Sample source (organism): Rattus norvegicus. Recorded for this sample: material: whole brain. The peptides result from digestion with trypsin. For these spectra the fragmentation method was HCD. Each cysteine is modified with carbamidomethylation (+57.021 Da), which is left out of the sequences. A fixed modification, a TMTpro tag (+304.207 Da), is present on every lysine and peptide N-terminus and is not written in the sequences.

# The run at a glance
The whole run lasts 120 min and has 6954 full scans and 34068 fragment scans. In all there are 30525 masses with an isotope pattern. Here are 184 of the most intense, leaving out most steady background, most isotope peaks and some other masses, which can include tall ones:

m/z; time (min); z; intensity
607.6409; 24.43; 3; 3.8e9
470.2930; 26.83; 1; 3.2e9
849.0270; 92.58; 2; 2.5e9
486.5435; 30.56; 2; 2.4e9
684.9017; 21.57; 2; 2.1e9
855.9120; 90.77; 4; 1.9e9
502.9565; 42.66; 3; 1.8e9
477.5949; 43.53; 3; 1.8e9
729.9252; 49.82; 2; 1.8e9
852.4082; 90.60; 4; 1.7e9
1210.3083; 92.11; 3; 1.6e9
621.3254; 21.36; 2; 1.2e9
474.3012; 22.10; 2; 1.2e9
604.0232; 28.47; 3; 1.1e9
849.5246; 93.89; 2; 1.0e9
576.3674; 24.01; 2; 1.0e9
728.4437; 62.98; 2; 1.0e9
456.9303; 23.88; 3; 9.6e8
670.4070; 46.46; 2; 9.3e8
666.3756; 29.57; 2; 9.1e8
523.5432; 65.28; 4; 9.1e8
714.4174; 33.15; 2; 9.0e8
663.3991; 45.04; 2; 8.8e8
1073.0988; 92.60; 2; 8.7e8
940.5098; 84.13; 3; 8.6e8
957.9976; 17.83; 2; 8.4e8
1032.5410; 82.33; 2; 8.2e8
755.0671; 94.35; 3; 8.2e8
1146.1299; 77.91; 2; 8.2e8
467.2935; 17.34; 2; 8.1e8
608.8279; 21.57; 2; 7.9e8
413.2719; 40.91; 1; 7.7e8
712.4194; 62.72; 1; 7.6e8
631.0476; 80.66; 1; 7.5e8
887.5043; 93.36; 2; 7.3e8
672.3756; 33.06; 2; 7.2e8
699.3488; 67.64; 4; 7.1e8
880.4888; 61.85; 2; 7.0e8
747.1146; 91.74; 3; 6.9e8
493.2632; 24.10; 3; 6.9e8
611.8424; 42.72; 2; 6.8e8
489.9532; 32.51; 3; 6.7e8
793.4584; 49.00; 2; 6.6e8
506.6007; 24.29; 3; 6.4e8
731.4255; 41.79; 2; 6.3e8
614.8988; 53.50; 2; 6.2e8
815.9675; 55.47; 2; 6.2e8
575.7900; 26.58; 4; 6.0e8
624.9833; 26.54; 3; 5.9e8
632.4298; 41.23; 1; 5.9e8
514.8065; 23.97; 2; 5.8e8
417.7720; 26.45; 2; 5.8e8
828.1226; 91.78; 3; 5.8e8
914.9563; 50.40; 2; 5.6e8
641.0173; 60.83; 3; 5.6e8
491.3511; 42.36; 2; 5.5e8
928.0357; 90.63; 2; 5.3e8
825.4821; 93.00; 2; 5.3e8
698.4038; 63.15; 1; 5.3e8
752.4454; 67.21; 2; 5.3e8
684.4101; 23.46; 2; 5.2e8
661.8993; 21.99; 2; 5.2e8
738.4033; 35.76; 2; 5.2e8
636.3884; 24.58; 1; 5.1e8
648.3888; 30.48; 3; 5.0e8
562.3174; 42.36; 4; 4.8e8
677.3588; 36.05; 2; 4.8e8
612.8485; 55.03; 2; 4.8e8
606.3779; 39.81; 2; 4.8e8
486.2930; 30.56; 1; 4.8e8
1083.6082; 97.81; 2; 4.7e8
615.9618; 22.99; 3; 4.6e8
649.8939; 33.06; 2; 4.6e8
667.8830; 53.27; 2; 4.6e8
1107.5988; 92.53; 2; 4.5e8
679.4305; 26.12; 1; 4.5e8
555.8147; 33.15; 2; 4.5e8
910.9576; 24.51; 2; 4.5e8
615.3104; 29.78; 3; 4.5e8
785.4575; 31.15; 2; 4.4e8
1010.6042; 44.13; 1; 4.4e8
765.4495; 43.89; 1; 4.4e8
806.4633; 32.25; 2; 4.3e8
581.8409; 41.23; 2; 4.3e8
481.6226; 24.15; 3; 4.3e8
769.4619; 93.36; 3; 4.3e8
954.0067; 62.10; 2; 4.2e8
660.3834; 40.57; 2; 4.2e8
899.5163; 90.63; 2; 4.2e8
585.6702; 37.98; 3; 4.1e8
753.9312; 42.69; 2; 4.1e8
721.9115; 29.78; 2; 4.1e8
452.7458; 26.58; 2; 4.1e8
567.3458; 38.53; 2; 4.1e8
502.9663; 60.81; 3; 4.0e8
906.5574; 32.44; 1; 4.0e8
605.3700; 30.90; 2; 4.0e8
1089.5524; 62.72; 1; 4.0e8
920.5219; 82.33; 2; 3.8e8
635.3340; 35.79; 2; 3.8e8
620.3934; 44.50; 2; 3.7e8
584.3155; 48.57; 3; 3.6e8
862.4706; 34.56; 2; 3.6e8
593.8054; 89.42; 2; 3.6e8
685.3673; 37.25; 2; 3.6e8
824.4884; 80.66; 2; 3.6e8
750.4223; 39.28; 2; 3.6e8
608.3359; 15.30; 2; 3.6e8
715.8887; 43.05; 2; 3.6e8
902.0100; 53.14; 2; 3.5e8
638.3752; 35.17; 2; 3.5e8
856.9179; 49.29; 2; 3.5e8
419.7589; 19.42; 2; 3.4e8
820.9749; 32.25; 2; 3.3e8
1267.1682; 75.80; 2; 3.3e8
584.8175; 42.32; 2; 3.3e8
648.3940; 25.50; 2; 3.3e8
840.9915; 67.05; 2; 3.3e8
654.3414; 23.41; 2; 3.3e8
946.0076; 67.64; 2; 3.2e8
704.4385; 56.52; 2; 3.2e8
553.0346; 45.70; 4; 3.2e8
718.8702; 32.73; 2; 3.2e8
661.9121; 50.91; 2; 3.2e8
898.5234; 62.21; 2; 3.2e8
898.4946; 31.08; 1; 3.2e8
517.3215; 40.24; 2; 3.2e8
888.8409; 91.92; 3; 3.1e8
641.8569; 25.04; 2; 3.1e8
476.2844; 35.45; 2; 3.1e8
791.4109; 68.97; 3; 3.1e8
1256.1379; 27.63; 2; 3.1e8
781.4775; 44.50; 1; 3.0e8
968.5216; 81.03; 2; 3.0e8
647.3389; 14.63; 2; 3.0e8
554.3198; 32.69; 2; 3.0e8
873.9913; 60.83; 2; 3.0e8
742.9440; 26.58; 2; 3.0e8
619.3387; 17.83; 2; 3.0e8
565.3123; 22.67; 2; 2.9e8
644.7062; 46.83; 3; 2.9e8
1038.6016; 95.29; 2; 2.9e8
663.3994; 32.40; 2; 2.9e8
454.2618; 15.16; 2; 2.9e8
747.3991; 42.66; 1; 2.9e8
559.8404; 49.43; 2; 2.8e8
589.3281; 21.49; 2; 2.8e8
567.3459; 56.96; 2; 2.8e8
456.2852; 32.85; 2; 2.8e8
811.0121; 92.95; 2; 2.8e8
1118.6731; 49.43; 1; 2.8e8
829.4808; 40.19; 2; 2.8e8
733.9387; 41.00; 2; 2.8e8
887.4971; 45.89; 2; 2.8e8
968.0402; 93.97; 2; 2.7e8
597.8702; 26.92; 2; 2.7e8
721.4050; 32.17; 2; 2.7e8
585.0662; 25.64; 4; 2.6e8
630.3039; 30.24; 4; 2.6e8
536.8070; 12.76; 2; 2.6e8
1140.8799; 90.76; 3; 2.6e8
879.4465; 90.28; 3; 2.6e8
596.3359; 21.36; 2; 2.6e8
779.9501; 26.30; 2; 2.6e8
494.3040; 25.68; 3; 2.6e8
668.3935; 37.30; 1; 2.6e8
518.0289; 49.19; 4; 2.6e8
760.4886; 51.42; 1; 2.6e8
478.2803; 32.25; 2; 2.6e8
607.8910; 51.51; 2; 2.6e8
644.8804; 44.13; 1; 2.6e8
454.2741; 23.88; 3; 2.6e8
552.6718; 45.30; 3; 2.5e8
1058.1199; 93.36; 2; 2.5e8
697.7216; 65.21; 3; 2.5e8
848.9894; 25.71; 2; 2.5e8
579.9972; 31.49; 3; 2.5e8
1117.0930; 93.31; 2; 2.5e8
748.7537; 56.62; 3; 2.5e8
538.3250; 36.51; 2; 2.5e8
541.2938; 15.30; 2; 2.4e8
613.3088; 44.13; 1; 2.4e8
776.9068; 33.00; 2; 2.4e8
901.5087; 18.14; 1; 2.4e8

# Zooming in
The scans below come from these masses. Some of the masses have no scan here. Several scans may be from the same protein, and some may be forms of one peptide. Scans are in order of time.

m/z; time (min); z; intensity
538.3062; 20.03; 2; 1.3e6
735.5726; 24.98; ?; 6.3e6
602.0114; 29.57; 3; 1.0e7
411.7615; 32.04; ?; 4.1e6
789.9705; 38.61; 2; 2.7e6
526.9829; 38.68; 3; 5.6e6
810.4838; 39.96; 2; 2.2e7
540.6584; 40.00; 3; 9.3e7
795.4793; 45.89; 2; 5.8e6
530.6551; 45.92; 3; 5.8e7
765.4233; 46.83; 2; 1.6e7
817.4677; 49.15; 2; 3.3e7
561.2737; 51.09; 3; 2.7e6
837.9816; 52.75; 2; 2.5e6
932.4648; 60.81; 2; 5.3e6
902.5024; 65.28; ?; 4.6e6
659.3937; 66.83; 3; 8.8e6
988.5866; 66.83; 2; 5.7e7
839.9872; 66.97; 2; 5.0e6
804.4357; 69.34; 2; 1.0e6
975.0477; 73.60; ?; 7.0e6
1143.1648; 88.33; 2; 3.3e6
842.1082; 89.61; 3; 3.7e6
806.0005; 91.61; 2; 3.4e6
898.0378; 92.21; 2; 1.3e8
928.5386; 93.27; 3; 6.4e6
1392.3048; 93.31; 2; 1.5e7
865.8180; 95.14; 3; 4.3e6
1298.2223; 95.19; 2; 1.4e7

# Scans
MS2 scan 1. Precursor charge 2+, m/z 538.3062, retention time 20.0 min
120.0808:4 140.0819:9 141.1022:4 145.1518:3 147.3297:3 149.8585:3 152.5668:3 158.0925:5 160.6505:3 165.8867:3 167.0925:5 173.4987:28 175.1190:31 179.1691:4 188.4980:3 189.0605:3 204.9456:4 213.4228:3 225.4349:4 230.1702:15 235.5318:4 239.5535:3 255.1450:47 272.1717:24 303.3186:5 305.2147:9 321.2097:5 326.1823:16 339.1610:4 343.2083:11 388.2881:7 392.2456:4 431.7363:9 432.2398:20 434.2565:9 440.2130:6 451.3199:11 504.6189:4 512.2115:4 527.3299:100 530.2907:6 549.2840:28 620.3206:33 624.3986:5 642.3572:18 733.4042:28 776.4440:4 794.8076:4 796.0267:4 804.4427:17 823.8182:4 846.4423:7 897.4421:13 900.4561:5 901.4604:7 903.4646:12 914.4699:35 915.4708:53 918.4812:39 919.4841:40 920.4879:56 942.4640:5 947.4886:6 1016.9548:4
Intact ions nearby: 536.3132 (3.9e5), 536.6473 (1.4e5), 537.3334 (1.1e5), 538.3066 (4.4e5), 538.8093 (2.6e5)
Assignment: EDAIAPR, near certain
Annotation: 158.0925: y1-NH3 | 175.1190: y1 | 255.1450: y2-NH3 | 272.1717: y2 | 305.2147: tag ion | 326.1823: y3-NH3 | 343.2083: y3 | 434.2565: b1 | 527.3299: y5 | 549.2840: b2 | 620.3206: b3 | 642.3572: y6 | 733.4042: b4 | 776.4440: a5 | 804.4427: b5

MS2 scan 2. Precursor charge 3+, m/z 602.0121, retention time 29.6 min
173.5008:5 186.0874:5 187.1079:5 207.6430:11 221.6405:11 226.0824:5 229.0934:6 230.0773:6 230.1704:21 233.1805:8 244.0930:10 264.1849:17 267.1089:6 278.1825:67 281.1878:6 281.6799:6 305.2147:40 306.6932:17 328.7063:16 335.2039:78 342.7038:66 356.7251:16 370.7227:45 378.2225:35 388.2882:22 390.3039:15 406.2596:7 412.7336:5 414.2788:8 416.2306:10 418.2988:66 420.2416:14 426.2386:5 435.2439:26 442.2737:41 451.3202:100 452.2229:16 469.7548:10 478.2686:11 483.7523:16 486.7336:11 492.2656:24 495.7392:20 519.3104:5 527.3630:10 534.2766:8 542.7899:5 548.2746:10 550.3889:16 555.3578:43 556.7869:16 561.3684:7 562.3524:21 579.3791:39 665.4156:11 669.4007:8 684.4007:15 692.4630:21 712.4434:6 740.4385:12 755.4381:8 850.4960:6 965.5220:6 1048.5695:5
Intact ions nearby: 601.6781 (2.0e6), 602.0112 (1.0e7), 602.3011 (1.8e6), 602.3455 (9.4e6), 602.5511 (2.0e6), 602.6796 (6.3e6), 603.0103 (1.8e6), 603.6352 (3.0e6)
Assignment: LHEANNELQK, near certain
Annotation: 186.0874: int(AN) | 226.0824: int(NE-H2O) | 229.0934: int(NN) | 244.0930: int(NE) | 267.1089: int(HE) | 278.1825: b2^2 | 281.6799: y2-NH3^2 | 305.2147: tag ion | 342.7038: b3^2 | 378.2225: b4^2 | 390.3039: a1 | 418.2988: b1 | 426.2386: b5-H2O^2 | 435.2439: b5^2 | 451.3202: y1 | 483.7523: b6-NH3^2 | 492.2656: b6^2 | 527.3630: a2 | 548.2746: b7-NH3^2 | 555.3578: b2 | 556.7869: b7^2 | 561.3684: y2-H2O | 562.3524: y2-NH3 | 579.3791: y2 | 684.4007: b3 | 692.4630: y3 | 755.4381: b4 | 965.5220: b6-H2O

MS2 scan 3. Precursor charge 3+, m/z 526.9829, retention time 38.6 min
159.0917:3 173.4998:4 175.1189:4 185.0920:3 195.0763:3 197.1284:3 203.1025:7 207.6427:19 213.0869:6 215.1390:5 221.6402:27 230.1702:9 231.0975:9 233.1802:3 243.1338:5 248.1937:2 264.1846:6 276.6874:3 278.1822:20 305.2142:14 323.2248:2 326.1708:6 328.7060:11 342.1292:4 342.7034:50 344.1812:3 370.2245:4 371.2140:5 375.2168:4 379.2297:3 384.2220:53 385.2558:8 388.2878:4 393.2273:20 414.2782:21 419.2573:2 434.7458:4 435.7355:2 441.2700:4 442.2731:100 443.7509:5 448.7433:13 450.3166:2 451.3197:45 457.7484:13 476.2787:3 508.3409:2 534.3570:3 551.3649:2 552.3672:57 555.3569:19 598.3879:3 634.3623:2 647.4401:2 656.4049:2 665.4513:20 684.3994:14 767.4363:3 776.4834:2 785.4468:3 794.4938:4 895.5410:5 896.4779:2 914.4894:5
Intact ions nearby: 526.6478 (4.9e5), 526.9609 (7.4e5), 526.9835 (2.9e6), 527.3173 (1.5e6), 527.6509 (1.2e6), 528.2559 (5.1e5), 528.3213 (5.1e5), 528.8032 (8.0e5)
Assignment: HLETELTK, near certain
Annotation: 197.1284: int(LT-H2O) | 203.1025: int(ET-CO) | 213.0869: int(ET-H2O) | 215.1390: int(LT) | 221.6402: b1^2 | 231.0975: int(ET) | 243.1338: int(LE) | 276.6874: y2^2 | 278.1822: b2^2 | 305.2142: tag ion | 326.1708: int(LET-H2O) | 342.7034: b3^2 | 344.1812: int(LET) | 384.2220: b4-H2O^2 | 393.2273: b4^2 | 414.2782: a1 | 442.2731: b1 | 448.7433: b5-H2O^2 | 451.3197: y1 | 457.7484: b5^2 | 534.3570: y2-H2O | 552.3672: y2 | 555.3569: b2 | 647.4401: y3-H2O | 656.4049: a3 | 665.4513: y3 | 684.3994: b3 | 767.4363: b4-H2O | 776.4834: y4-H2O | 785.4468: b4 | 794.4938: y4 | 895.5410: y5 | 896.4779: b5-H2O | 914.4894: b5

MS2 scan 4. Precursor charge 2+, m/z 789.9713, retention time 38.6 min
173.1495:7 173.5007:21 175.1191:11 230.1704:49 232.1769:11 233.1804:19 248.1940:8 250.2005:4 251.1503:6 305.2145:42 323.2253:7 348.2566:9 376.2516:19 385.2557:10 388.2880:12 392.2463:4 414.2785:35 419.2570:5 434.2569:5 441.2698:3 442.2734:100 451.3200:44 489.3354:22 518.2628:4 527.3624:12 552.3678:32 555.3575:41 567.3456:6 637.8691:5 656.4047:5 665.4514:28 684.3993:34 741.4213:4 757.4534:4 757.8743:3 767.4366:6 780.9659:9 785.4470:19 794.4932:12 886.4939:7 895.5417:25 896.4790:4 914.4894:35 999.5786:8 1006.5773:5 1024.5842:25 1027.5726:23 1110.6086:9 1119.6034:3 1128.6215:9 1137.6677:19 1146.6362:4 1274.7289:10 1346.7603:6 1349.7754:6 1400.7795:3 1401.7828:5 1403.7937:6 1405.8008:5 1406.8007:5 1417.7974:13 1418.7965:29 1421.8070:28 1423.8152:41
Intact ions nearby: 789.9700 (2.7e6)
Same neutral mass as scan 3, in a different charge state and at about the same time. Recurring here: that scan's b3, b4, b5, y1, y2, y3, y4 and y5.
Assignment: HLETELTK, near certain
Annotation: 305.2145: tag ion | 414.2785: a1 | 442.2734: b1 | 451.3200: y1 | 527.3624: a2 | 552.3678: y2 | 555.3575: b2 | 656.4047: a3 | 665.4514: y3 | 684.3993: b3 | 757.4534: a4 | 767.4366: b4-H2O | 780.9659: parent-H2O^2 | 785.4470: b4 | 794.4932: y4 | 886.4939: a5 | 895.5417: y5 | 896.4790: b5-H2O | 914.4894: b5 | 999.5786: a6 | 1006.5773: y6-H2O | 1024.5842: y6 | 1027.5726: b6 | 1110.6086: b7-H2O | 1128.6215: b7 | 1137.6677: y7

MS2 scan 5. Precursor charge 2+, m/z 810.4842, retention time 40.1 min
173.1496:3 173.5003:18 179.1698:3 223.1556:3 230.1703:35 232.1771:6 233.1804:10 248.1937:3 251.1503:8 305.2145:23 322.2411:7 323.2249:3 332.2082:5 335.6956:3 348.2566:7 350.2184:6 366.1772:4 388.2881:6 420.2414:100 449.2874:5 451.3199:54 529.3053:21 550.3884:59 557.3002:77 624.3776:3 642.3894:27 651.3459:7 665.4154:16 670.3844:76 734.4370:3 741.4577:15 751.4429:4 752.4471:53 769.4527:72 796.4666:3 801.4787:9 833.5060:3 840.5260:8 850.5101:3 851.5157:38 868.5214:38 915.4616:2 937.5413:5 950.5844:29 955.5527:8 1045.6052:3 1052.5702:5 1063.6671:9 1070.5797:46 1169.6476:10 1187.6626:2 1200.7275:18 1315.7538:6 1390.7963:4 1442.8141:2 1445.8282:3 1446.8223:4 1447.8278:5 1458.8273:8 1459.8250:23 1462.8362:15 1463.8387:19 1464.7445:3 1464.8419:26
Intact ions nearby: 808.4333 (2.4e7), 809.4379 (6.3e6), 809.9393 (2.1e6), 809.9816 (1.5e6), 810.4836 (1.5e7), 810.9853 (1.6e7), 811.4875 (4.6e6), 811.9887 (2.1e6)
Assignment: DHLVVSDVK, near certain
Annotation: 223.1556: int(HL-CO) | 251.1503: int(HL) | 305.2145: tag ion | 350.2184: int(HLV) | 420.2414: b1 | 449.2874: int(HLVV) | 451.3199: y1 | 529.3053: a2 | 550.3884: y2 | 557.3002: b2 | 642.3894: a3 | 665.4154: y3 | 670.3844: b3 | 734.4370: y4-H2O | 741.4577: a4 | 751.4429: b4-H2O | 752.4471: y4 | 769.4527: b4 | 801.4787: parent-H2O^2 | 833.5060: y5-H2O | 840.5260: a5 | 850.5101: b5-H2O | 851.5157: y5 | 868.5214: b5 | 937.5413: b6-H2O | 950.5844: y6 | 955.5527: b6 | 1052.5702: b7-H2O | 1063.6671: y7 | 1070.5797: b7 | 1169.6476: b8 | 1200.7275: y8

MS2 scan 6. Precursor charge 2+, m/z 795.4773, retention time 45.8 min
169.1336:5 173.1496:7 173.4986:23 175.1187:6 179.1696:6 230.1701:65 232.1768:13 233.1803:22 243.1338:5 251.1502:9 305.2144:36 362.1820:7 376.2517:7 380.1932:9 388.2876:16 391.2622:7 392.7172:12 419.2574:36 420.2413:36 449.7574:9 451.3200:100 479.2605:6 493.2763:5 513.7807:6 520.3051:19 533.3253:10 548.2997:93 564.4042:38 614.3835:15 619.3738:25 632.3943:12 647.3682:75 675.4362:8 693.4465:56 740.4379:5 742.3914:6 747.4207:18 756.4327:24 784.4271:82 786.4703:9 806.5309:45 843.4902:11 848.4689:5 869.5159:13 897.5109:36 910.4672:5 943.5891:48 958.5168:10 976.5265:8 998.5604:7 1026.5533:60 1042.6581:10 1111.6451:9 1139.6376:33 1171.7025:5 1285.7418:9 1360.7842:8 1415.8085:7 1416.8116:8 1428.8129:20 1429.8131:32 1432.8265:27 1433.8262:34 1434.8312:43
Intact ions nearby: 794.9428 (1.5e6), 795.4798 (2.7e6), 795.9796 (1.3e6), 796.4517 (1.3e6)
Assignment: NEVHLEIK, near certain
Annotation: 243.1338: int(LE) | 251.1502: int(HL) | 305.2144: tag ion | 362.1820: int(HLE-H2O) | 380.1932: int(HLE) | 391.2622: a1 | 392.7172: b4^2 | 419.2574: b1 | 451.3200: y1 | 479.2605: int(EVHL) | 493.2763: int(HLEI) | 513.7807: b6^2 | 520.3051: a2 | 548.2997: b2 | 564.4042: y2 | 619.3738: a3 | 647.3682: b3 | 675.4362: y3-H2O | 693.4465: y3 | 756.4327: a4 | 784.4271: b4 | 786.4703: parent-H2O^2 | 806.5309: y4 | 869.5159: a5 | 897.5109: b5 | 943.5891: y5 | 998.5604: a6 | 1026.5533: b6 | 1042.6581: y6 | 1111.6451: a7 | 1139.6376: b7 | 1171.7025: y7

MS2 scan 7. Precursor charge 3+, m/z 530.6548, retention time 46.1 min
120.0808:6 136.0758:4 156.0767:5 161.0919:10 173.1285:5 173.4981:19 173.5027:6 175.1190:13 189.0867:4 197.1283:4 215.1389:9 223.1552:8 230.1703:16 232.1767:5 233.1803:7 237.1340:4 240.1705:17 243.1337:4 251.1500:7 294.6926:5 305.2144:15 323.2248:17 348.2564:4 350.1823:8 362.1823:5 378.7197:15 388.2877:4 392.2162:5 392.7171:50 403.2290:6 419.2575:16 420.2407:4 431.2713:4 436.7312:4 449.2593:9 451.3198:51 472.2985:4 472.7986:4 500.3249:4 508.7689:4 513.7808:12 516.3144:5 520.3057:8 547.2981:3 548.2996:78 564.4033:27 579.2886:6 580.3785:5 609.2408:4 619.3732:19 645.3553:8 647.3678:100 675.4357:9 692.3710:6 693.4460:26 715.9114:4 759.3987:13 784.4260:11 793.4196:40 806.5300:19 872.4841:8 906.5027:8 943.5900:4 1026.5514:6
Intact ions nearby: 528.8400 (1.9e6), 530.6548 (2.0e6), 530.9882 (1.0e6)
Same neutral mass as scan 6, at another charge and at about the same time. Recurring here: scan 6's b4^2, b6, b6^2, y1, y2, y3, y4 and y5.
Assignment: NEVHLEIK, near certain
Annotation: 215.1389: int(LE-CO) | 223.1552: int(HL-CO) | 237.1340: int(VH) | 243.1337: int(LE) | 251.1500: int(HL) | 305.2144: tag ion | 392.7171: b4^2 | 419.2575: b1 | 449.2593: b5^2 | 451.3198: y1 | 472.2985: y5^2 | 472.7986: y5^2 M+1 | 513.7808: b6^2 | 520.3057: a2 | 548.2996: b2 | 564.4033: y2 | 619.3732: a3 | 647.3678: b3 | 675.4357: y3-H2O | 693.4460: y3 | 784.4260: b4 | 806.5300: y4 | 943.5900: y5 | 1026.5514: b6

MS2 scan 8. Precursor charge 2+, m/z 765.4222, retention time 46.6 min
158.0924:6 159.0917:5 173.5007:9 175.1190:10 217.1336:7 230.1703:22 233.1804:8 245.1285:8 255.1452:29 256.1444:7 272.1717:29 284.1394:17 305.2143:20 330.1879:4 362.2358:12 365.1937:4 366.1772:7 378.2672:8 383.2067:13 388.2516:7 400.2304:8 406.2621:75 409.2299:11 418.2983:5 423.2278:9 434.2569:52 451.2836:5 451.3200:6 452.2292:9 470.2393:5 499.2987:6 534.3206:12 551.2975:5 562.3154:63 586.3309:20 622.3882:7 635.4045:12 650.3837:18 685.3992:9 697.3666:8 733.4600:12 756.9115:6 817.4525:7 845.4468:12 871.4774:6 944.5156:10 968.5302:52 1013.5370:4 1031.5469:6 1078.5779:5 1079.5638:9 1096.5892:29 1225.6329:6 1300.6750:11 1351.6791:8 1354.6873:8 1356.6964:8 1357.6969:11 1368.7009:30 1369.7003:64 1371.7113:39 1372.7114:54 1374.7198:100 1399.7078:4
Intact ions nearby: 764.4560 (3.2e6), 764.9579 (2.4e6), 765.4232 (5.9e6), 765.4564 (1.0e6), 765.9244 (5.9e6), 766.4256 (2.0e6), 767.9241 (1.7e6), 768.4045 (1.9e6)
Assignment: EQPWVSVQPR, near certain
Annotation: 158.0924: y1-NH3 | 159.0917: Imm-W | 175.1190: y1 | 255.1452: y2-NH3 | 256.1444: int(PW-CO) | 272.1717: y2 | 284.1394: int(PW) | 305.2143: tag ion | 383.2067: y3-NH3 | 400.2304: y3 | 406.2621: a1 | 434.2569: b1 | 470.2393: int(PWVS) | 499.2987: y4 | 534.3206: a2 | 562.3154: b2 | 586.3309: y5 | 685.3992: y6 | 697.3666: int(PWVSVQ) | 756.9115: parent-NH3^2 | 817.4525: a4 | 845.4468: b4 | 871.4774: y7 | 944.5156: b5 | 968.5302: y8 | 1013.5370: b6-H2O | 1031.5469: b6 | 1078.5779: y9-H2O | 1079.5638: y9-NH3 | 1096.5892: y9

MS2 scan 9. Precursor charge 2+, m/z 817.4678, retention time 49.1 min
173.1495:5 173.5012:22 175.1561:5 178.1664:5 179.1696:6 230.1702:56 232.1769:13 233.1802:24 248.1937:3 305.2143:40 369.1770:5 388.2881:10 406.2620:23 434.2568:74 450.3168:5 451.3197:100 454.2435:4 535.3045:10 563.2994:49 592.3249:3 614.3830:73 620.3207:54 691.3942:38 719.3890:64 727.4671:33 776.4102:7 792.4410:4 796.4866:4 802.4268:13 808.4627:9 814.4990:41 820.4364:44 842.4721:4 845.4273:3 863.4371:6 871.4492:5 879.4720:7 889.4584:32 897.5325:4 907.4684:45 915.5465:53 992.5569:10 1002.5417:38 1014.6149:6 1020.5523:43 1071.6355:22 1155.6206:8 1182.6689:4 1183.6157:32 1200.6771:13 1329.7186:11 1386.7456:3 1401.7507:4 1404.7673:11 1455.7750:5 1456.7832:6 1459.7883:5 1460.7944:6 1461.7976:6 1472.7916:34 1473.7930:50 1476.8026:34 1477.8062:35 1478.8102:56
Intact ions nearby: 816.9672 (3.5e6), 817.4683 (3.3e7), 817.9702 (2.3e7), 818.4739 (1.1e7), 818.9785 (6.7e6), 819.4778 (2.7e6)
Assignment: EEGVTSLYK, near certain
Annotation: 305.2143: tag ion | 406.2620: a1 | 434.2568: b1 | 451.3197: y1 | 535.3045: a2 | 563.2994: b2 | 592.3249: a3 | 614.3830: y2 | 620.3207: b3 | 691.3942: a4 | 719.3890: b4 | 727.4671: y3 | 792.4410: a5 | 796.4866: y4-H2O | 802.4268: b5-H2O | 808.4627: parent-H2O^2 | 814.4990: y4 | 820.4364: b5 | 879.4720: a6 | 889.4584: b6-H2O | 897.5325: y5-H2O | 907.4684: b6 | 915.5465: y5 | 992.5569: a7 | 1002.5417: b7-H2O | 1014.6149: y6 | 1020.5523: b7 | 1071.6355: y7 | 1155.6206: a8 | 1182.6689: y8-H2O | 1183.6157: b8 | 1200.6771: y8

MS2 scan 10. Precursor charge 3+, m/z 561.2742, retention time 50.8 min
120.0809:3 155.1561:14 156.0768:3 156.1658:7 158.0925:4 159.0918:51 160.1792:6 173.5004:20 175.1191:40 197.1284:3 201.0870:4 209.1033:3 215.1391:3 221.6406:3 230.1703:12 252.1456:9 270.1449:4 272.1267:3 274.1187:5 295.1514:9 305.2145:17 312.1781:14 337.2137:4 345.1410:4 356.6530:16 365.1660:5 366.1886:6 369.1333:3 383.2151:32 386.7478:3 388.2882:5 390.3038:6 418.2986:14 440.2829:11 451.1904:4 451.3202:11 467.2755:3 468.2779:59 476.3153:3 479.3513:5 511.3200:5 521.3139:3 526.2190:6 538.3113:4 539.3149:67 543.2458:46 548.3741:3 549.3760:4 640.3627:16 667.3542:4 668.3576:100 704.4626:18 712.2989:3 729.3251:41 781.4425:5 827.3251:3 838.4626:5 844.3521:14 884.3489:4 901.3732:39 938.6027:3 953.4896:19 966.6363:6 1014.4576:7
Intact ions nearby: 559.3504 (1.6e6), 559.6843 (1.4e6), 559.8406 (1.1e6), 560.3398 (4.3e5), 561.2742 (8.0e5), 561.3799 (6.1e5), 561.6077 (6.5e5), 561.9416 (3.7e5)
Assignment: YAELGDWCAHR, near certain
Annotation: 158.0925: y1-NH3 | 159.0918: Imm-W | 175.1191: y1 | 201.0870: int(AE) | 209.1033: int(AH) | 272.1267: y4^2 | 295.1514: y2-NH3 | 305.2145: tag ion | 312.1781: y2 | 356.6530: y5-NH3^2 | 365.1660: y5^2 | 366.1886: y3-NH3 | 369.1333: int(CAH) | 383.2151: y3 | 440.2829: a1 | 451.1904: y7^2 | 468.2779: b1 | 511.3200: a2 | 526.2190: y4-NH3 | 539.3149: b2 | 543.2458: y4 | 640.3627: a3 | 668.3576: b3 | 712.2989: y5-NH3 | 729.3251: y5 | 781.4425: b4 | 827.3251: y6-NH3 | 838.4626: b5 | 844.3521: y6 | 884.3489: y7-NH3 | 901.3732: y7 | 953.4896: b6 | 1014.4576: y8

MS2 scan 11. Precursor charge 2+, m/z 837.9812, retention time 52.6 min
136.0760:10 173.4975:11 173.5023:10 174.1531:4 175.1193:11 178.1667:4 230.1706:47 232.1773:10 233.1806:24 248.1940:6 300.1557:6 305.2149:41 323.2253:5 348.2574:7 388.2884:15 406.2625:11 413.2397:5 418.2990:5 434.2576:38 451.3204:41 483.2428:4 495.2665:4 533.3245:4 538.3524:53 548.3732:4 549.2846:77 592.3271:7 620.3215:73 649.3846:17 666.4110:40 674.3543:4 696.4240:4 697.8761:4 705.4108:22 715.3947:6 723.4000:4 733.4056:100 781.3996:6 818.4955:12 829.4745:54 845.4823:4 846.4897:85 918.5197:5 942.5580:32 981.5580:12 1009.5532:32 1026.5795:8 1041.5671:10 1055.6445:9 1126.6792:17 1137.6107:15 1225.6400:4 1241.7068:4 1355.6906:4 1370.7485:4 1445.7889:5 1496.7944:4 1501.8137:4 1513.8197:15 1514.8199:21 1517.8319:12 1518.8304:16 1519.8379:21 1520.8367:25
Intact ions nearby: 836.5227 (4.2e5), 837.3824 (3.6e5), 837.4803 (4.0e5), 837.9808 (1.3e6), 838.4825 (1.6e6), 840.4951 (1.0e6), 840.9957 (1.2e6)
Assignment: EDALLYQSK, near certain
Annotation: 136.0760: Imm-Y | 300.1557: int(DAL) | 305.2149: tag ion | 406.2625: a1 | 413.2397: int(DALL) | 434.2576: b1 | 451.3204: y1 | 538.3524: y2 | 549.2846: b2 | 592.3271: a3 | 620.3215: b3 | 649.3846: y3-NH3 | 666.4110: y3 | 705.4108: a4 | 715.3947: b4-H2O | 733.4056: b4 | 818.4955: a5 | 829.4745: y4 | 846.4897: b5 | 942.5580: y5 | 981.5580: a6 | 1009.5532: b6 | 1055.6445: y6 | 1126.6792: y7 | 1137.6107: b7 | 1241.7068: y8

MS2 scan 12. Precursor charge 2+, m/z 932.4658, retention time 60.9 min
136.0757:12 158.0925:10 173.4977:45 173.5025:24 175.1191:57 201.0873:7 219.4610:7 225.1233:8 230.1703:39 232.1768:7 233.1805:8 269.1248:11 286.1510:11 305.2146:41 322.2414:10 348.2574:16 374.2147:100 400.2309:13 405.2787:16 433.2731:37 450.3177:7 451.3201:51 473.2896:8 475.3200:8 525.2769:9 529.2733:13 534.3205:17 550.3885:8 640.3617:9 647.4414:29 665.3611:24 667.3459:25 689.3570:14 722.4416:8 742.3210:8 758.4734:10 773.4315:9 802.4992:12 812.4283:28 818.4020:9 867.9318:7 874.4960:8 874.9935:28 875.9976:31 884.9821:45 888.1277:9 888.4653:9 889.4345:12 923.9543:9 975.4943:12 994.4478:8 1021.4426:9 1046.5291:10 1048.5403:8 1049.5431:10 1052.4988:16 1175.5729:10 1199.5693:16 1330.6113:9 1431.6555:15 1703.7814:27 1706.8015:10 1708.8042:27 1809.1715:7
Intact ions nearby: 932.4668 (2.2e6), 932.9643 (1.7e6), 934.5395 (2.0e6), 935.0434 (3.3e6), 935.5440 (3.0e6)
Assignment: QTMFYAEVTDAQR, near certain
Annotation: 136.0757: Imm-Y | 158.0925: y1-NH3 | 175.1191: y1 | 286.1510: y2-NH3 | 305.2146: tag ion | 374.2147: y3 | 405.2787: a1 | 433.2731: b1 | 534.3205: b2 | 665.3611: b3 | 689.3570: y6 | 812.4283: b4 | 818.4020: y7 | 889.4345: y8 | 923.9543: parent-NH3^2 | 975.4943: b5 | 1046.5291: b6 | 1052.4988: y9 | 1175.5729: b7 | 1199.5693: y10 | 1330.6113: y11 | 1431.6555: y12

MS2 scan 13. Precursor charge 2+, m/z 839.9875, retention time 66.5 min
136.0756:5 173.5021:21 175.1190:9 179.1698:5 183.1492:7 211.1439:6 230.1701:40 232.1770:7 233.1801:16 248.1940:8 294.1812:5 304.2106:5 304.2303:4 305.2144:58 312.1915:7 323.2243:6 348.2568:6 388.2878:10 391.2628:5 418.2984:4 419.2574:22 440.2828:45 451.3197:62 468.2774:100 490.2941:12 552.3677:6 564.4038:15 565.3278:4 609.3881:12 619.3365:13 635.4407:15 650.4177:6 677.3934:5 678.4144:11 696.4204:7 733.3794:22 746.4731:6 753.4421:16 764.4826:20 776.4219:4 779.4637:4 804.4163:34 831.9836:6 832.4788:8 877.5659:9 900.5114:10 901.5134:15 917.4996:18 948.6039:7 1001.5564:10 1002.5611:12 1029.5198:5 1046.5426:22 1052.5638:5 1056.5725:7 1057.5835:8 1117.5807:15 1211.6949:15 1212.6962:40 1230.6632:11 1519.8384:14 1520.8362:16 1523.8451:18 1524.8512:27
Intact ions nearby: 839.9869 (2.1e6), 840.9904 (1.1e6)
Assignment: YPLTFGSGTK, near certain
Annotation: 136.0756: Imm-Y | 294.1812: int(PLT-H2O) | 305.2144: tag ion | 312.1915: int(PLT) | 440.2828: a1 | 451.3197: y1 | 468.2774: b1 | 552.3677: y2 | 565.3278: b2 | 609.3881: y3 | 650.4177: a3 | 678.4144: b3 | 696.4204: y4 | 753.4421: y5 | 779.4637: b4 | 900.5114: y6 | 1001.5564: y7 | 1002.5611: y7 M+1 | 1052.5638: b7-H2O | 1211.6949: y9

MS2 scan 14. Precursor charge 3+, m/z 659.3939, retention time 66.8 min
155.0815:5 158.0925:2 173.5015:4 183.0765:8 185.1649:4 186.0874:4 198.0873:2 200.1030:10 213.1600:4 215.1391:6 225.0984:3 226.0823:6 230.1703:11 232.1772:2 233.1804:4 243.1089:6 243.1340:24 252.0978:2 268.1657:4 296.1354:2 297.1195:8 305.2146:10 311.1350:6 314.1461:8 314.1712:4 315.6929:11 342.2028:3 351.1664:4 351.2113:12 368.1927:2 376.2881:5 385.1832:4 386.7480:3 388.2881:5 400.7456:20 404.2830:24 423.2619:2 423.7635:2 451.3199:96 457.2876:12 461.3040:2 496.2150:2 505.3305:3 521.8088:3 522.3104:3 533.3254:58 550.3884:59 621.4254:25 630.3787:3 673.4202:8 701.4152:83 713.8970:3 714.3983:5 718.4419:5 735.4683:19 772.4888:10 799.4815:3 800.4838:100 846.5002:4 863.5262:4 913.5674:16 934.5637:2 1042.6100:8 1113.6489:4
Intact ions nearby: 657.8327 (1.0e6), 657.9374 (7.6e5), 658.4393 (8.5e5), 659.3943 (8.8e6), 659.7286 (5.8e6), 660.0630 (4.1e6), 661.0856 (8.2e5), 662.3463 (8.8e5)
Assignment: VEPAVIEAQNAVK, near certain
Annotation: 158.0925: int(NA-CO) | 185.1649: int(VI-CO) | 186.0874: int(NA) | 200.1030: int(AQ) | 213.1600: int(VI) | 215.1391: int(IE-CO) | 243.1089: int(QN) | 243.1340: int(IE) | 268.1657: int(PAV) | 305.2146: tag ion | 314.1461: int(AQN) | 314.1712: int(IEA) | 342.2028: int(VIE) | 376.2881: a1 | 385.1832: int(AQNA) | 404.2830: b1 | 451.3199: y1 | 505.3305: a2 | 533.3254: b2 | 550.3884: y2 | 621.4254: y3 | 630.3787: b3 | 673.4202: a4 | 701.4152: b4 | 718.4419: y4-NH3 | 735.4683: y4 | 772.4888: a5 | 800.4838: b5 | 846.5002: y5-NH3 | 863.5262: y5 | 913.5674: b6 | 934.5637: y6 | 1042.6100: b7 | 1113.6489: b8

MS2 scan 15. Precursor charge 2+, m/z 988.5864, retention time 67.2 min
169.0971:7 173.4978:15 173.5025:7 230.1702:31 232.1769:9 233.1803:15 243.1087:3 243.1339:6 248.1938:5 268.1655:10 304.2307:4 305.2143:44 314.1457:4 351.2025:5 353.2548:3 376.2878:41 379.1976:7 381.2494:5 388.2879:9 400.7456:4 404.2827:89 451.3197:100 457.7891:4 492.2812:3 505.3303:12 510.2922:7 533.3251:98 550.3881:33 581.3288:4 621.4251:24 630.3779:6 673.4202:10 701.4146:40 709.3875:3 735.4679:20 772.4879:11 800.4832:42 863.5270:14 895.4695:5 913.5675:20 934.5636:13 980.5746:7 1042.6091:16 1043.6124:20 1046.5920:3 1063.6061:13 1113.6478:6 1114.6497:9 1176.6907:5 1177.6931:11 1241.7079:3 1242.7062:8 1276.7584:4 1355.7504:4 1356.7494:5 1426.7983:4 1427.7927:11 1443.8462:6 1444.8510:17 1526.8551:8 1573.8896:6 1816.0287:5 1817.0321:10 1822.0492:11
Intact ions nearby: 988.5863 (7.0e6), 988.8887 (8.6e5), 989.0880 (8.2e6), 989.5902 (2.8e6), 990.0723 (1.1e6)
Same neutral mass as scan 14, in a different charge state and at about the same time. Shared peaks include scan 14's b7, b8, y1, y2, y3, y4, y5 and y6.
Assignment: VEPAVIEAQNAVK, near certain
Annotation: 169.0971: int(PA) | 243.1087: int(QN) | 243.1339: int(IE) | 268.1655: int(PAV) | 305.2143: tag ion | 314.1457: int(AQN) | 376.2878: a1 | 381.2494: int(PAVI) | 404.2827: b1 | 451.3197: y1 | 505.3303: a2 | 510.2922: int(PAVIE) | 533.3251: b2 | 550.3881: y2 | 581.3288: int(PAVIEA) | 621.4251: y3 | 630.3779: b3 | 673.4202: a4 | 701.4146: b4 | 735.4679: y4 | 772.4879: a5 | 800.4832: b5 | 863.5270: y5 | 913.5675: b6 | 934.5636: y6 | 1042.6091: b7 | 1043.6124: b7 M+1 | 1063.6061: y7 | 1113.6478: b8 | 1114.6497: b8 M+1 | 1176.6907: y8 | 1241.7079: b9 | 1355.7504: b10 | 1356.7494: b10 M+1 | 1443.8462: y11

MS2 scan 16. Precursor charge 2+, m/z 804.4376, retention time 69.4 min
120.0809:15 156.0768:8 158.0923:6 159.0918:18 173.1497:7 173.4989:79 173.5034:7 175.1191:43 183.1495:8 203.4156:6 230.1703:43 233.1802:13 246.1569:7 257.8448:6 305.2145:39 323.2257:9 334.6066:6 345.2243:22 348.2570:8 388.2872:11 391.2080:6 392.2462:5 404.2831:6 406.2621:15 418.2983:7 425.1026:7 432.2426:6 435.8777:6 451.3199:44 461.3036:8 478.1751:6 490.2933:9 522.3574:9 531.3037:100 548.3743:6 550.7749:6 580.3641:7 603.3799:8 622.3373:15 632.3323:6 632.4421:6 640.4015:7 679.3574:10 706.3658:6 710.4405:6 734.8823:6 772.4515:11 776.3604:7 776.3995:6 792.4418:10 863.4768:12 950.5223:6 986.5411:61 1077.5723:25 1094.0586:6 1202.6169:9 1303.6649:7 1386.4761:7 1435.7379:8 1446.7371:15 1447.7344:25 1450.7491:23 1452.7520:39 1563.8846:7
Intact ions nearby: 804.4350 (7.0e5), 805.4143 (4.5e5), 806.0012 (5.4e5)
Assignment: TTDGLAVDWVAR, near certain
Annotation: 158.0923: y1-NH3 | 159.0918: Imm-W | 175.1191: y1 | 246.1569: y2 | 305.2145: tag ion | 345.2243: y3 | 406.2621: b1 | 531.3037: y4 | 622.3373: b3 | 679.3574: b4 | 792.4418: b5 | 863.4768: b6 | 986.5411: y9 | 1077.5723: b8 | 1202.6169: y11

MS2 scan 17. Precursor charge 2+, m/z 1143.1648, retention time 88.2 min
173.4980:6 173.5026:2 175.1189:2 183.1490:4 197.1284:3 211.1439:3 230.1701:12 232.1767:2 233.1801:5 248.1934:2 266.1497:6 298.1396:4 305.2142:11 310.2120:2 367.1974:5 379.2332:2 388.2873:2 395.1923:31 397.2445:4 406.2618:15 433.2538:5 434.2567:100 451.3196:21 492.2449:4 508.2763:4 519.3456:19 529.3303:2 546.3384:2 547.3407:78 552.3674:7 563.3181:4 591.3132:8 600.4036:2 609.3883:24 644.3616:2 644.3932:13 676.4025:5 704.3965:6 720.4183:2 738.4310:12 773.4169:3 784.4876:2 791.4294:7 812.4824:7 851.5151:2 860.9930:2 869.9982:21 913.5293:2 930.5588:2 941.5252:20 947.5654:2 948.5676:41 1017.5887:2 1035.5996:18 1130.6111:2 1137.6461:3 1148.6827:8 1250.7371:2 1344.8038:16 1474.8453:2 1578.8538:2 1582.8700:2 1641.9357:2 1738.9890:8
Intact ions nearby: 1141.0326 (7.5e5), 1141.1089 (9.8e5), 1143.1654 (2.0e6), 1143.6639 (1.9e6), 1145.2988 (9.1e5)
Assignment: ELPPAEPVLSPLEGTK, near certain
Annotation: 183.1490: int(LP-CO) | 197.1284: int(PV) | 211.1439: int(LP) | 266.1497: int(PPA) | 298.1396: int(PAE) | 305.2142: tag ion | 310.2120: int(PVL) | 379.2332: int(LPPA) | 395.1923: int(PPAE) | 397.2445: int(PVLS) | 406.2618: a1 | 434.2567: b1 | 451.3196: y1 | 492.2449: int(PPAEP) | 519.3456: a2 | 529.3303: b2-H2O | 547.3407: b2 | 552.3674: y2 | 591.3132: int(PPAEPV) | 609.3883: y3 | 644.3932: b3 | 720.4183: y4-H2O | 738.4310: y4 | 784.4876: a5 | 812.4824: b5 | 851.5151: y5 | 860.9930: y14-H2O^2 | 869.9982: y14^2 | 913.5293: a6 | 930.5588: y6-H2O | 941.5252: b6 | 948.5676: y6 | 1017.5887: y7-H2O | 1035.5996: y7 | 1137.6461: b8 | 1148.6827: y8 | 1250.7371: b9 | 1344.8038: y10 | 1641.9357: y13 | 1738.9890: y14

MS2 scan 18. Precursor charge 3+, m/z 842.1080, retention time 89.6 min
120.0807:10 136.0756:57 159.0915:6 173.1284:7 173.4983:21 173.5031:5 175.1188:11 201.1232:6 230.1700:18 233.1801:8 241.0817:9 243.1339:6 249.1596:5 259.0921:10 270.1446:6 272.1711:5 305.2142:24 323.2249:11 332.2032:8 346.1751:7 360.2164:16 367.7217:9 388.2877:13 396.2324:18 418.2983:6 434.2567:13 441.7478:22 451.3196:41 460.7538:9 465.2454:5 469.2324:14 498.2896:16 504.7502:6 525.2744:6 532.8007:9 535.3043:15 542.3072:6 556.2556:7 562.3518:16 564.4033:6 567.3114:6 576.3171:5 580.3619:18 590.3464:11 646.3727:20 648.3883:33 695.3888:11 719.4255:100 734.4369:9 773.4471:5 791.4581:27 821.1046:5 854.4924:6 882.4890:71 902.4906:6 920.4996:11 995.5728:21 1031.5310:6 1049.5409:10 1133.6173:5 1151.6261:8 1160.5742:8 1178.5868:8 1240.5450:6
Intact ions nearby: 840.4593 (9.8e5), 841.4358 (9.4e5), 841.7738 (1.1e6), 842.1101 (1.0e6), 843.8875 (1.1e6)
Assignment: ETLAYLSSLEEEGAM[Oxidation]EK, near certain
Annotation: 136.0756: Imm-Y | 173.1284: int(LS-CO) | 201.1232: int(LS) | 241.0817: int(EE-H2O) | 243.1339: int(LE) | 259.0921: int(EE) | 305.2142: tag ion | 434.2567: b1 | 451.3196: y1 | 535.3043: b2 | 562.3518: y2-H2O | 580.3619: y2 | 648.3883: b3 | 719.4255: b4 | 734.4369: y4-CH4SO | 791.4581: y5-CH4SO | 854.4924: a5 | 882.4890: b5 | 920.4996: y6-CH4SO | 995.5728: b6 | 1049.5409: y7-CH4SO | 1151.6261: b8-H2O | 1178.5868: y8-CH4SO

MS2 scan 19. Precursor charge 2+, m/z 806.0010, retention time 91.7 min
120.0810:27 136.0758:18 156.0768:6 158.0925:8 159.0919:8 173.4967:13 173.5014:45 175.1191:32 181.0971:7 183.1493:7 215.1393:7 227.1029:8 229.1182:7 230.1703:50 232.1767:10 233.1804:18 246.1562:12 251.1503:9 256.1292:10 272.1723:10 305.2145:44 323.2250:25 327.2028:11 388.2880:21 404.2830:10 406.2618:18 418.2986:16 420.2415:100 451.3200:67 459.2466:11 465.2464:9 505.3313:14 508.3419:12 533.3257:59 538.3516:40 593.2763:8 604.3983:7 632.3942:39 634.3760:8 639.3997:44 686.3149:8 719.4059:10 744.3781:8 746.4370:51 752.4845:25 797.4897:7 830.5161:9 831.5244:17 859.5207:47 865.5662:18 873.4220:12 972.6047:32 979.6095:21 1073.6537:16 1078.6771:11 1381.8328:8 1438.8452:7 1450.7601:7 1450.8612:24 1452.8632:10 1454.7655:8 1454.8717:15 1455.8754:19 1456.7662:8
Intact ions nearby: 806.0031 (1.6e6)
Assignment: DIVNLLTSK, near certain
Annotation: 215.1393: int(LT) | 305.2145: tag ion | 327.2028: int(IVN) | 420.2415: b1 | 451.3200: y1 | 505.3313: a2 | 533.3257: b2 | 538.3516: y2 | 604.3983: a3 | 632.3942: b3 | 639.3997: y3 | 746.4370: b4 | 752.4845: y4 | 797.4897: parent-NH3^2 | 831.5244: a5 | 859.5207: b5 | 865.5662: y5 | 972.6047: b6 | 979.6095: y6 | 1073.6537: b7 | 1078.6771: y7

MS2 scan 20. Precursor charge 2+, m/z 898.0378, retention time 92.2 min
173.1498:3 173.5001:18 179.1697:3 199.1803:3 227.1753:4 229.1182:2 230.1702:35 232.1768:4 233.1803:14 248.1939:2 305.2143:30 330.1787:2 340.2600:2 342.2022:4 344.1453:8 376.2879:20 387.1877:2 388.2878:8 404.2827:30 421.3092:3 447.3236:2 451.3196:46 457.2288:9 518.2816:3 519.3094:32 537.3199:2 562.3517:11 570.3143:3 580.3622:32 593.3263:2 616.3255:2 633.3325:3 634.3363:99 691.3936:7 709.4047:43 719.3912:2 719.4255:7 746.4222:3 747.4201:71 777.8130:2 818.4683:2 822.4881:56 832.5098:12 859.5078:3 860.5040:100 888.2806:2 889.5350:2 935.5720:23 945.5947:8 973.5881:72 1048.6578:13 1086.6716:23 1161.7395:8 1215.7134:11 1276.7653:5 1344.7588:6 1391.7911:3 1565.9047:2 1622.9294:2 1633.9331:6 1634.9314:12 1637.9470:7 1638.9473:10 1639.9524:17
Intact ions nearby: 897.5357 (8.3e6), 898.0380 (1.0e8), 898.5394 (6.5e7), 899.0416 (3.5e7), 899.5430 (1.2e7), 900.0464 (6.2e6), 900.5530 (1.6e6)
Assignment: VDDLLIIEEK, near certain
Annotation: 199.1803: int(LL-CO) | 227.1753: int(LL) | 229.1182: int(DL) | 305.2143: tag ion | 340.2600: int(LLI) | 342.2022: int(DLL) | 344.1453: int(DDL) | 376.2879: a1 | 404.2827: b1 | 451.3196: y1 | 457.2288: int(DDLL) | 519.3094: b2 | 562.3517: y2-H2O | 580.3622: y2 | 616.3255: b3-H2O | 634.3363: b3 | 691.3936: y3-H2O | 709.4047: y3 | 719.4255: a4 | 747.4201: b4 | 822.4881: y4 | 832.5098: a5 | 860.5040: b5 | 935.5720: y5 | 945.5947: a6 | 973.5881: b6 | 1048.6578: y6 | 1086.6716: b7 | 1161.7395: y7 | 1215.7134: b8 | 1276.7653: y8 | 1344.7588: b9 | 1391.7911: y9

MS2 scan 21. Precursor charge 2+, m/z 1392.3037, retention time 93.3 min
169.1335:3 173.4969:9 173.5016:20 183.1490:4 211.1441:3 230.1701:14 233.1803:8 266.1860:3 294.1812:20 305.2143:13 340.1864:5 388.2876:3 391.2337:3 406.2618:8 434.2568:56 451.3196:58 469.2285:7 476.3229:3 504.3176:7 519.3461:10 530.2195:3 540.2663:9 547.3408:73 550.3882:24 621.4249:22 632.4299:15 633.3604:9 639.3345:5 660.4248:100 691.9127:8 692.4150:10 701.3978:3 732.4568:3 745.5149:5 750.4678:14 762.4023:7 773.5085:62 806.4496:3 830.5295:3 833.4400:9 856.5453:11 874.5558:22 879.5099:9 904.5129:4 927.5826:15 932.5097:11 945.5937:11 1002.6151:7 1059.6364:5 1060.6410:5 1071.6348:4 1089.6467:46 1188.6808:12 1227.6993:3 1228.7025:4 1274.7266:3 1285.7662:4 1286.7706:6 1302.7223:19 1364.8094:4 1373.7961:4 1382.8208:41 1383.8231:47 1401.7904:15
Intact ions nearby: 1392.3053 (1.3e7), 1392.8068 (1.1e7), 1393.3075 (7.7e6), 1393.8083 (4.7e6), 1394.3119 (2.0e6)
Assignment: ELIITAGGENVPPVPIEEAVK, near certain
Annotation: 183.1490: int(PI-CO) | 211.1441: int(PI) | 294.1812: int(VPP) | 305.2143: tag ion | 340.1864: int(PIE) | 391.2337: int(PPVP) | 406.2618: a1 | 434.2568: b1 | 451.3196: y1 | 469.2285: int(PIEE) | 504.3176: int(PPVPI) | 519.3461: a2 | 540.2663: int(PIEEA) | 547.3408: b2 | 550.3882: y2 | 621.4249: y3 | 632.4299: a3 | 633.3604: int(PPVPIE) | 639.3345: int(PIEEAV) | 660.4248: b3 | 691.9127: y10^2 | 692.4150: y10^2 M+1 | 732.4568: y4-H2O | 745.5149: a4 | 750.4678: y4 | 773.5085: b4 | 856.5453: b5-H2O | 874.5558: b5 | 879.5099: y5 | 927.5826: b6-H2O | 945.5937: b6 | 1002.6151: b7 | 1059.6364: b8 | 1060.6410: b8 M+1 | 1071.6348: y7-H2O | 1089.6467: y7 | 1188.6808: b9 | 1274.7266: a10 | 1285.7662: y9 | 1286.7706: y9 M+1 | 1302.7223: b10 | 1364.8094: y10-H2O | 1373.7961: a11 | 1382.8208: y10 | 1383.8231: y10 M+1 | 1401.7904: b11

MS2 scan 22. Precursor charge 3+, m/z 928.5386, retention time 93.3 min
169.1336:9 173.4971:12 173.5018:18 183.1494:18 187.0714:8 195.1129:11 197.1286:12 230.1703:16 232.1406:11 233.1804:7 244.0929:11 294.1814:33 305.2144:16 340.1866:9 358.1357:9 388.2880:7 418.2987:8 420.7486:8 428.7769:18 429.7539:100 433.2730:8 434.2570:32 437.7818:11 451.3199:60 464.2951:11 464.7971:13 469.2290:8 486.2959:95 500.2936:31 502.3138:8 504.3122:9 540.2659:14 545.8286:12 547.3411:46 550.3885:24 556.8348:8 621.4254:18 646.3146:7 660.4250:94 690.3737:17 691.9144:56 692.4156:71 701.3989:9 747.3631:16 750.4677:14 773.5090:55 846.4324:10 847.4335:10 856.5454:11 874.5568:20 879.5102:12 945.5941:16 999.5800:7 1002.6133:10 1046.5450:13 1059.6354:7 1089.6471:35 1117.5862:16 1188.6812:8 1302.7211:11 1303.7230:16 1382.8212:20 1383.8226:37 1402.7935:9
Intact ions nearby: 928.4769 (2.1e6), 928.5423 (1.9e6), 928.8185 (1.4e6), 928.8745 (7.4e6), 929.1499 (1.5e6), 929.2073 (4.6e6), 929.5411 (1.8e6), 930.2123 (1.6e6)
The same neutral mass as scan 21, in a different charge state and at about the same time. Shared peaks include that scan's y1, y2, y3, y4, y5, y7, y10 and y10^2.
Assignment: ELIITAGGENVPPVPIEEAVK, near certain
Annotation: 169.1336: int(VP-CO) | 187.0714: int(GE) | 195.1129: int(PP) | 197.1286: int(VP) | 244.0929: int(EN) | 294.1814: int(VPP) | 305.2144: tag ion | 340.1866: int(PIE) | 358.1357: int(GGEN) | 434.2570: b1 | 451.3199: y1 | 469.2290: int(PIEE) | 540.2659: int(PIEEA) | 547.3411: b2 | 550.3885: y2 | 621.4254: y3 | 660.4250: b3 | 691.9144: y10^2 | 692.4156: y10^2 M+1 | 750.4677: y4 | 773.5090: b4 | 856.5454: b5-H2O | 874.5568: b5 | 879.5102: y5 | 945.5941: b6 | 1002.6133: b7 | 1059.6354: b8 | 1089.6471: y7 | 1188.6812: b9 | 1302.7211: b10 | 1303.7230: b10 M+1 | 1382.8212: y10

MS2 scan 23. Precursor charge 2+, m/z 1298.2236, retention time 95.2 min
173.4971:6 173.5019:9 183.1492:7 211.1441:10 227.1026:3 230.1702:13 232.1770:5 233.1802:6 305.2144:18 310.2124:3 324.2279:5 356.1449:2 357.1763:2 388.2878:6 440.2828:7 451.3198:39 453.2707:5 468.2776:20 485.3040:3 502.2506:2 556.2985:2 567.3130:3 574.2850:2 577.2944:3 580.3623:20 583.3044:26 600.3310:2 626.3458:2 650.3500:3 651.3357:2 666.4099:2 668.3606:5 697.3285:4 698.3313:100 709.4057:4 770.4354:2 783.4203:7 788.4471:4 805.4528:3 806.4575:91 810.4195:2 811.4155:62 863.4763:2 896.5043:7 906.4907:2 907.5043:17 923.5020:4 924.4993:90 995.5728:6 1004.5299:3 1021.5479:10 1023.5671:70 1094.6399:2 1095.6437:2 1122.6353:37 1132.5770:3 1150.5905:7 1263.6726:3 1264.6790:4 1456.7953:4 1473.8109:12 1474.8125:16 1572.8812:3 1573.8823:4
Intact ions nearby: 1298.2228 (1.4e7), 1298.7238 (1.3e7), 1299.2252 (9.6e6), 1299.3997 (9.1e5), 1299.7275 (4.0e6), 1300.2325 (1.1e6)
Assignment: YDDILVVPIIENTPEEK, near certain
Annotation: 183.1492: int(PI-CO) | 211.1441: int(PI) | 227.1026: int(PE) | 305.2144: tag ion | 310.2124: int(VPI) | 324.2279: int(PII) | 356.1449: int(PEE) | 357.1763: int(IEN) | 440.2828: a1 | 451.3198: y1 | 453.2707: int(PIIE) | 468.2776: b1 | 567.3130: int(PIIEN) | 580.3623: y2 | 583.3044: b2 | 668.3606: int(PIIENT) | 698.3313: b3 | 709.4057: y3 | 783.4203: a4 | 788.4471: y4-H2O | 806.4575: y4 | 811.4155: b4 | 896.5043: a5 | 906.4907: b5-H2O | 907.5043: y5 | 924.4993: b5 | 995.5728: a6 | 1004.5299: y6-NH3 | 1021.5479: y6 | 1023.5671: b6 | 1094.6399: a7 | 1095.6437: a7 M+1 | 1122.6353: b7 | 1132.5770: y7-H2O | 1150.5905: y7 | 1263.6726: y8 | 1456.7953: y10-NH3 | 1473.8109: y10 | 1474.8125: y10 M+1 | 1572.8812: y11 | 1573.8823: y11 M+1

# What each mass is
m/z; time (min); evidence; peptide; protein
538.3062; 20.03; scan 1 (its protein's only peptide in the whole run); EDAIAPR; Esam (rests on one peptide)
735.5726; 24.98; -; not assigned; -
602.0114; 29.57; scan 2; LHEANNELQK; Hook3
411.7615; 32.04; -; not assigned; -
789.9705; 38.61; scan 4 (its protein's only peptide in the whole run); HLETELTK; Gramd1b (rests on one peptide)
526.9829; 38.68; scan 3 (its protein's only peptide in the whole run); HLETELTK; Gramd1b (rests on one peptide)
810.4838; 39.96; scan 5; DHLVVSDVK; Nrcam
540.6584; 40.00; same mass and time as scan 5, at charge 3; DHLVVSDVK; Nrcam
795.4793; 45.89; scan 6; NEVHLEIK; Nrcam
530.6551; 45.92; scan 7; NEVHLEIK; Nrcam
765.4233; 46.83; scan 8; EQPWVSVQPR; Dync1h1
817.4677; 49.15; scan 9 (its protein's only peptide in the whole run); EEGVTSLYK; Slc25a20 (rests on one peptide)
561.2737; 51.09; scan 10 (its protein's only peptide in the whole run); YAELGDWCAHR; Renbp (rests on one peptide)
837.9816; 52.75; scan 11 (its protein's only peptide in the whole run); EDALLYQSK; Emd (rests on one peptide)
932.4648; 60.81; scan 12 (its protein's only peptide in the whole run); QTMFYAEVTDAQR; Nudt14 (rests on one peptide)
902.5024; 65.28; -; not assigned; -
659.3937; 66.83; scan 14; VEPAVIEAQNAVK; Dync1h1
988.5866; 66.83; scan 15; VEPAVIEAQNAVK; Dync1h1
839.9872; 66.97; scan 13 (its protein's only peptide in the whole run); YPLTFGSGTK; Anti-F4/80 kappa light chain variable region (A0A142BM04) (rests on one peptide)
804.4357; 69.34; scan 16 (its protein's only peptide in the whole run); TTDGLAVDWVAR; Lrp4 (rests on one peptide)
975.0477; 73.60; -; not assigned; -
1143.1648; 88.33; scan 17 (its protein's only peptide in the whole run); ELPPAEPVLSPLEGTK; Poldip3 (rests on one peptide)
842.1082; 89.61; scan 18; ETLAYLSSLEEEGAM[Oxidation]EK; Hip1
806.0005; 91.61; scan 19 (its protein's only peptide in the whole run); DIVNLLTSK; Abcb6 (rests on one peptide)
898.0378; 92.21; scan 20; VDDLLIIEEK; Dync1h1
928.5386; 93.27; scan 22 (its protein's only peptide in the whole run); ELIITAGGENVPPVPIEEAVK; Acsbg1 (rests on one peptide)
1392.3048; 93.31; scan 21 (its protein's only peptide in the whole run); ELIITAGGENVPPVPIEEAVK; Acsbg1 (rests on one peptide)
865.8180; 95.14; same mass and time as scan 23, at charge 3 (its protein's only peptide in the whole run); YDDILVVPIIENTPEEK; Apip (rests on one peptide)
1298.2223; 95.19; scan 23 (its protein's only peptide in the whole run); YDDILVVPIIENTPEEK; Apip (rests on one peptide)

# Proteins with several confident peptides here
- Scans 5, 6 and 7: 2 peptides of Neuronal cell adhesion molecule (Nrcam, P97686). These scans cover residues 536-543 and 599-607 of its 1214 residues.
- Scans 8, 14, 15 and 20: 3 peptides of Cytoplasmic dynein 1 heavy chain 1 (Dync1h1, P38650). These scans cover residues 845-854, 1346-1355 and 3283-3295 of its 4644 residues.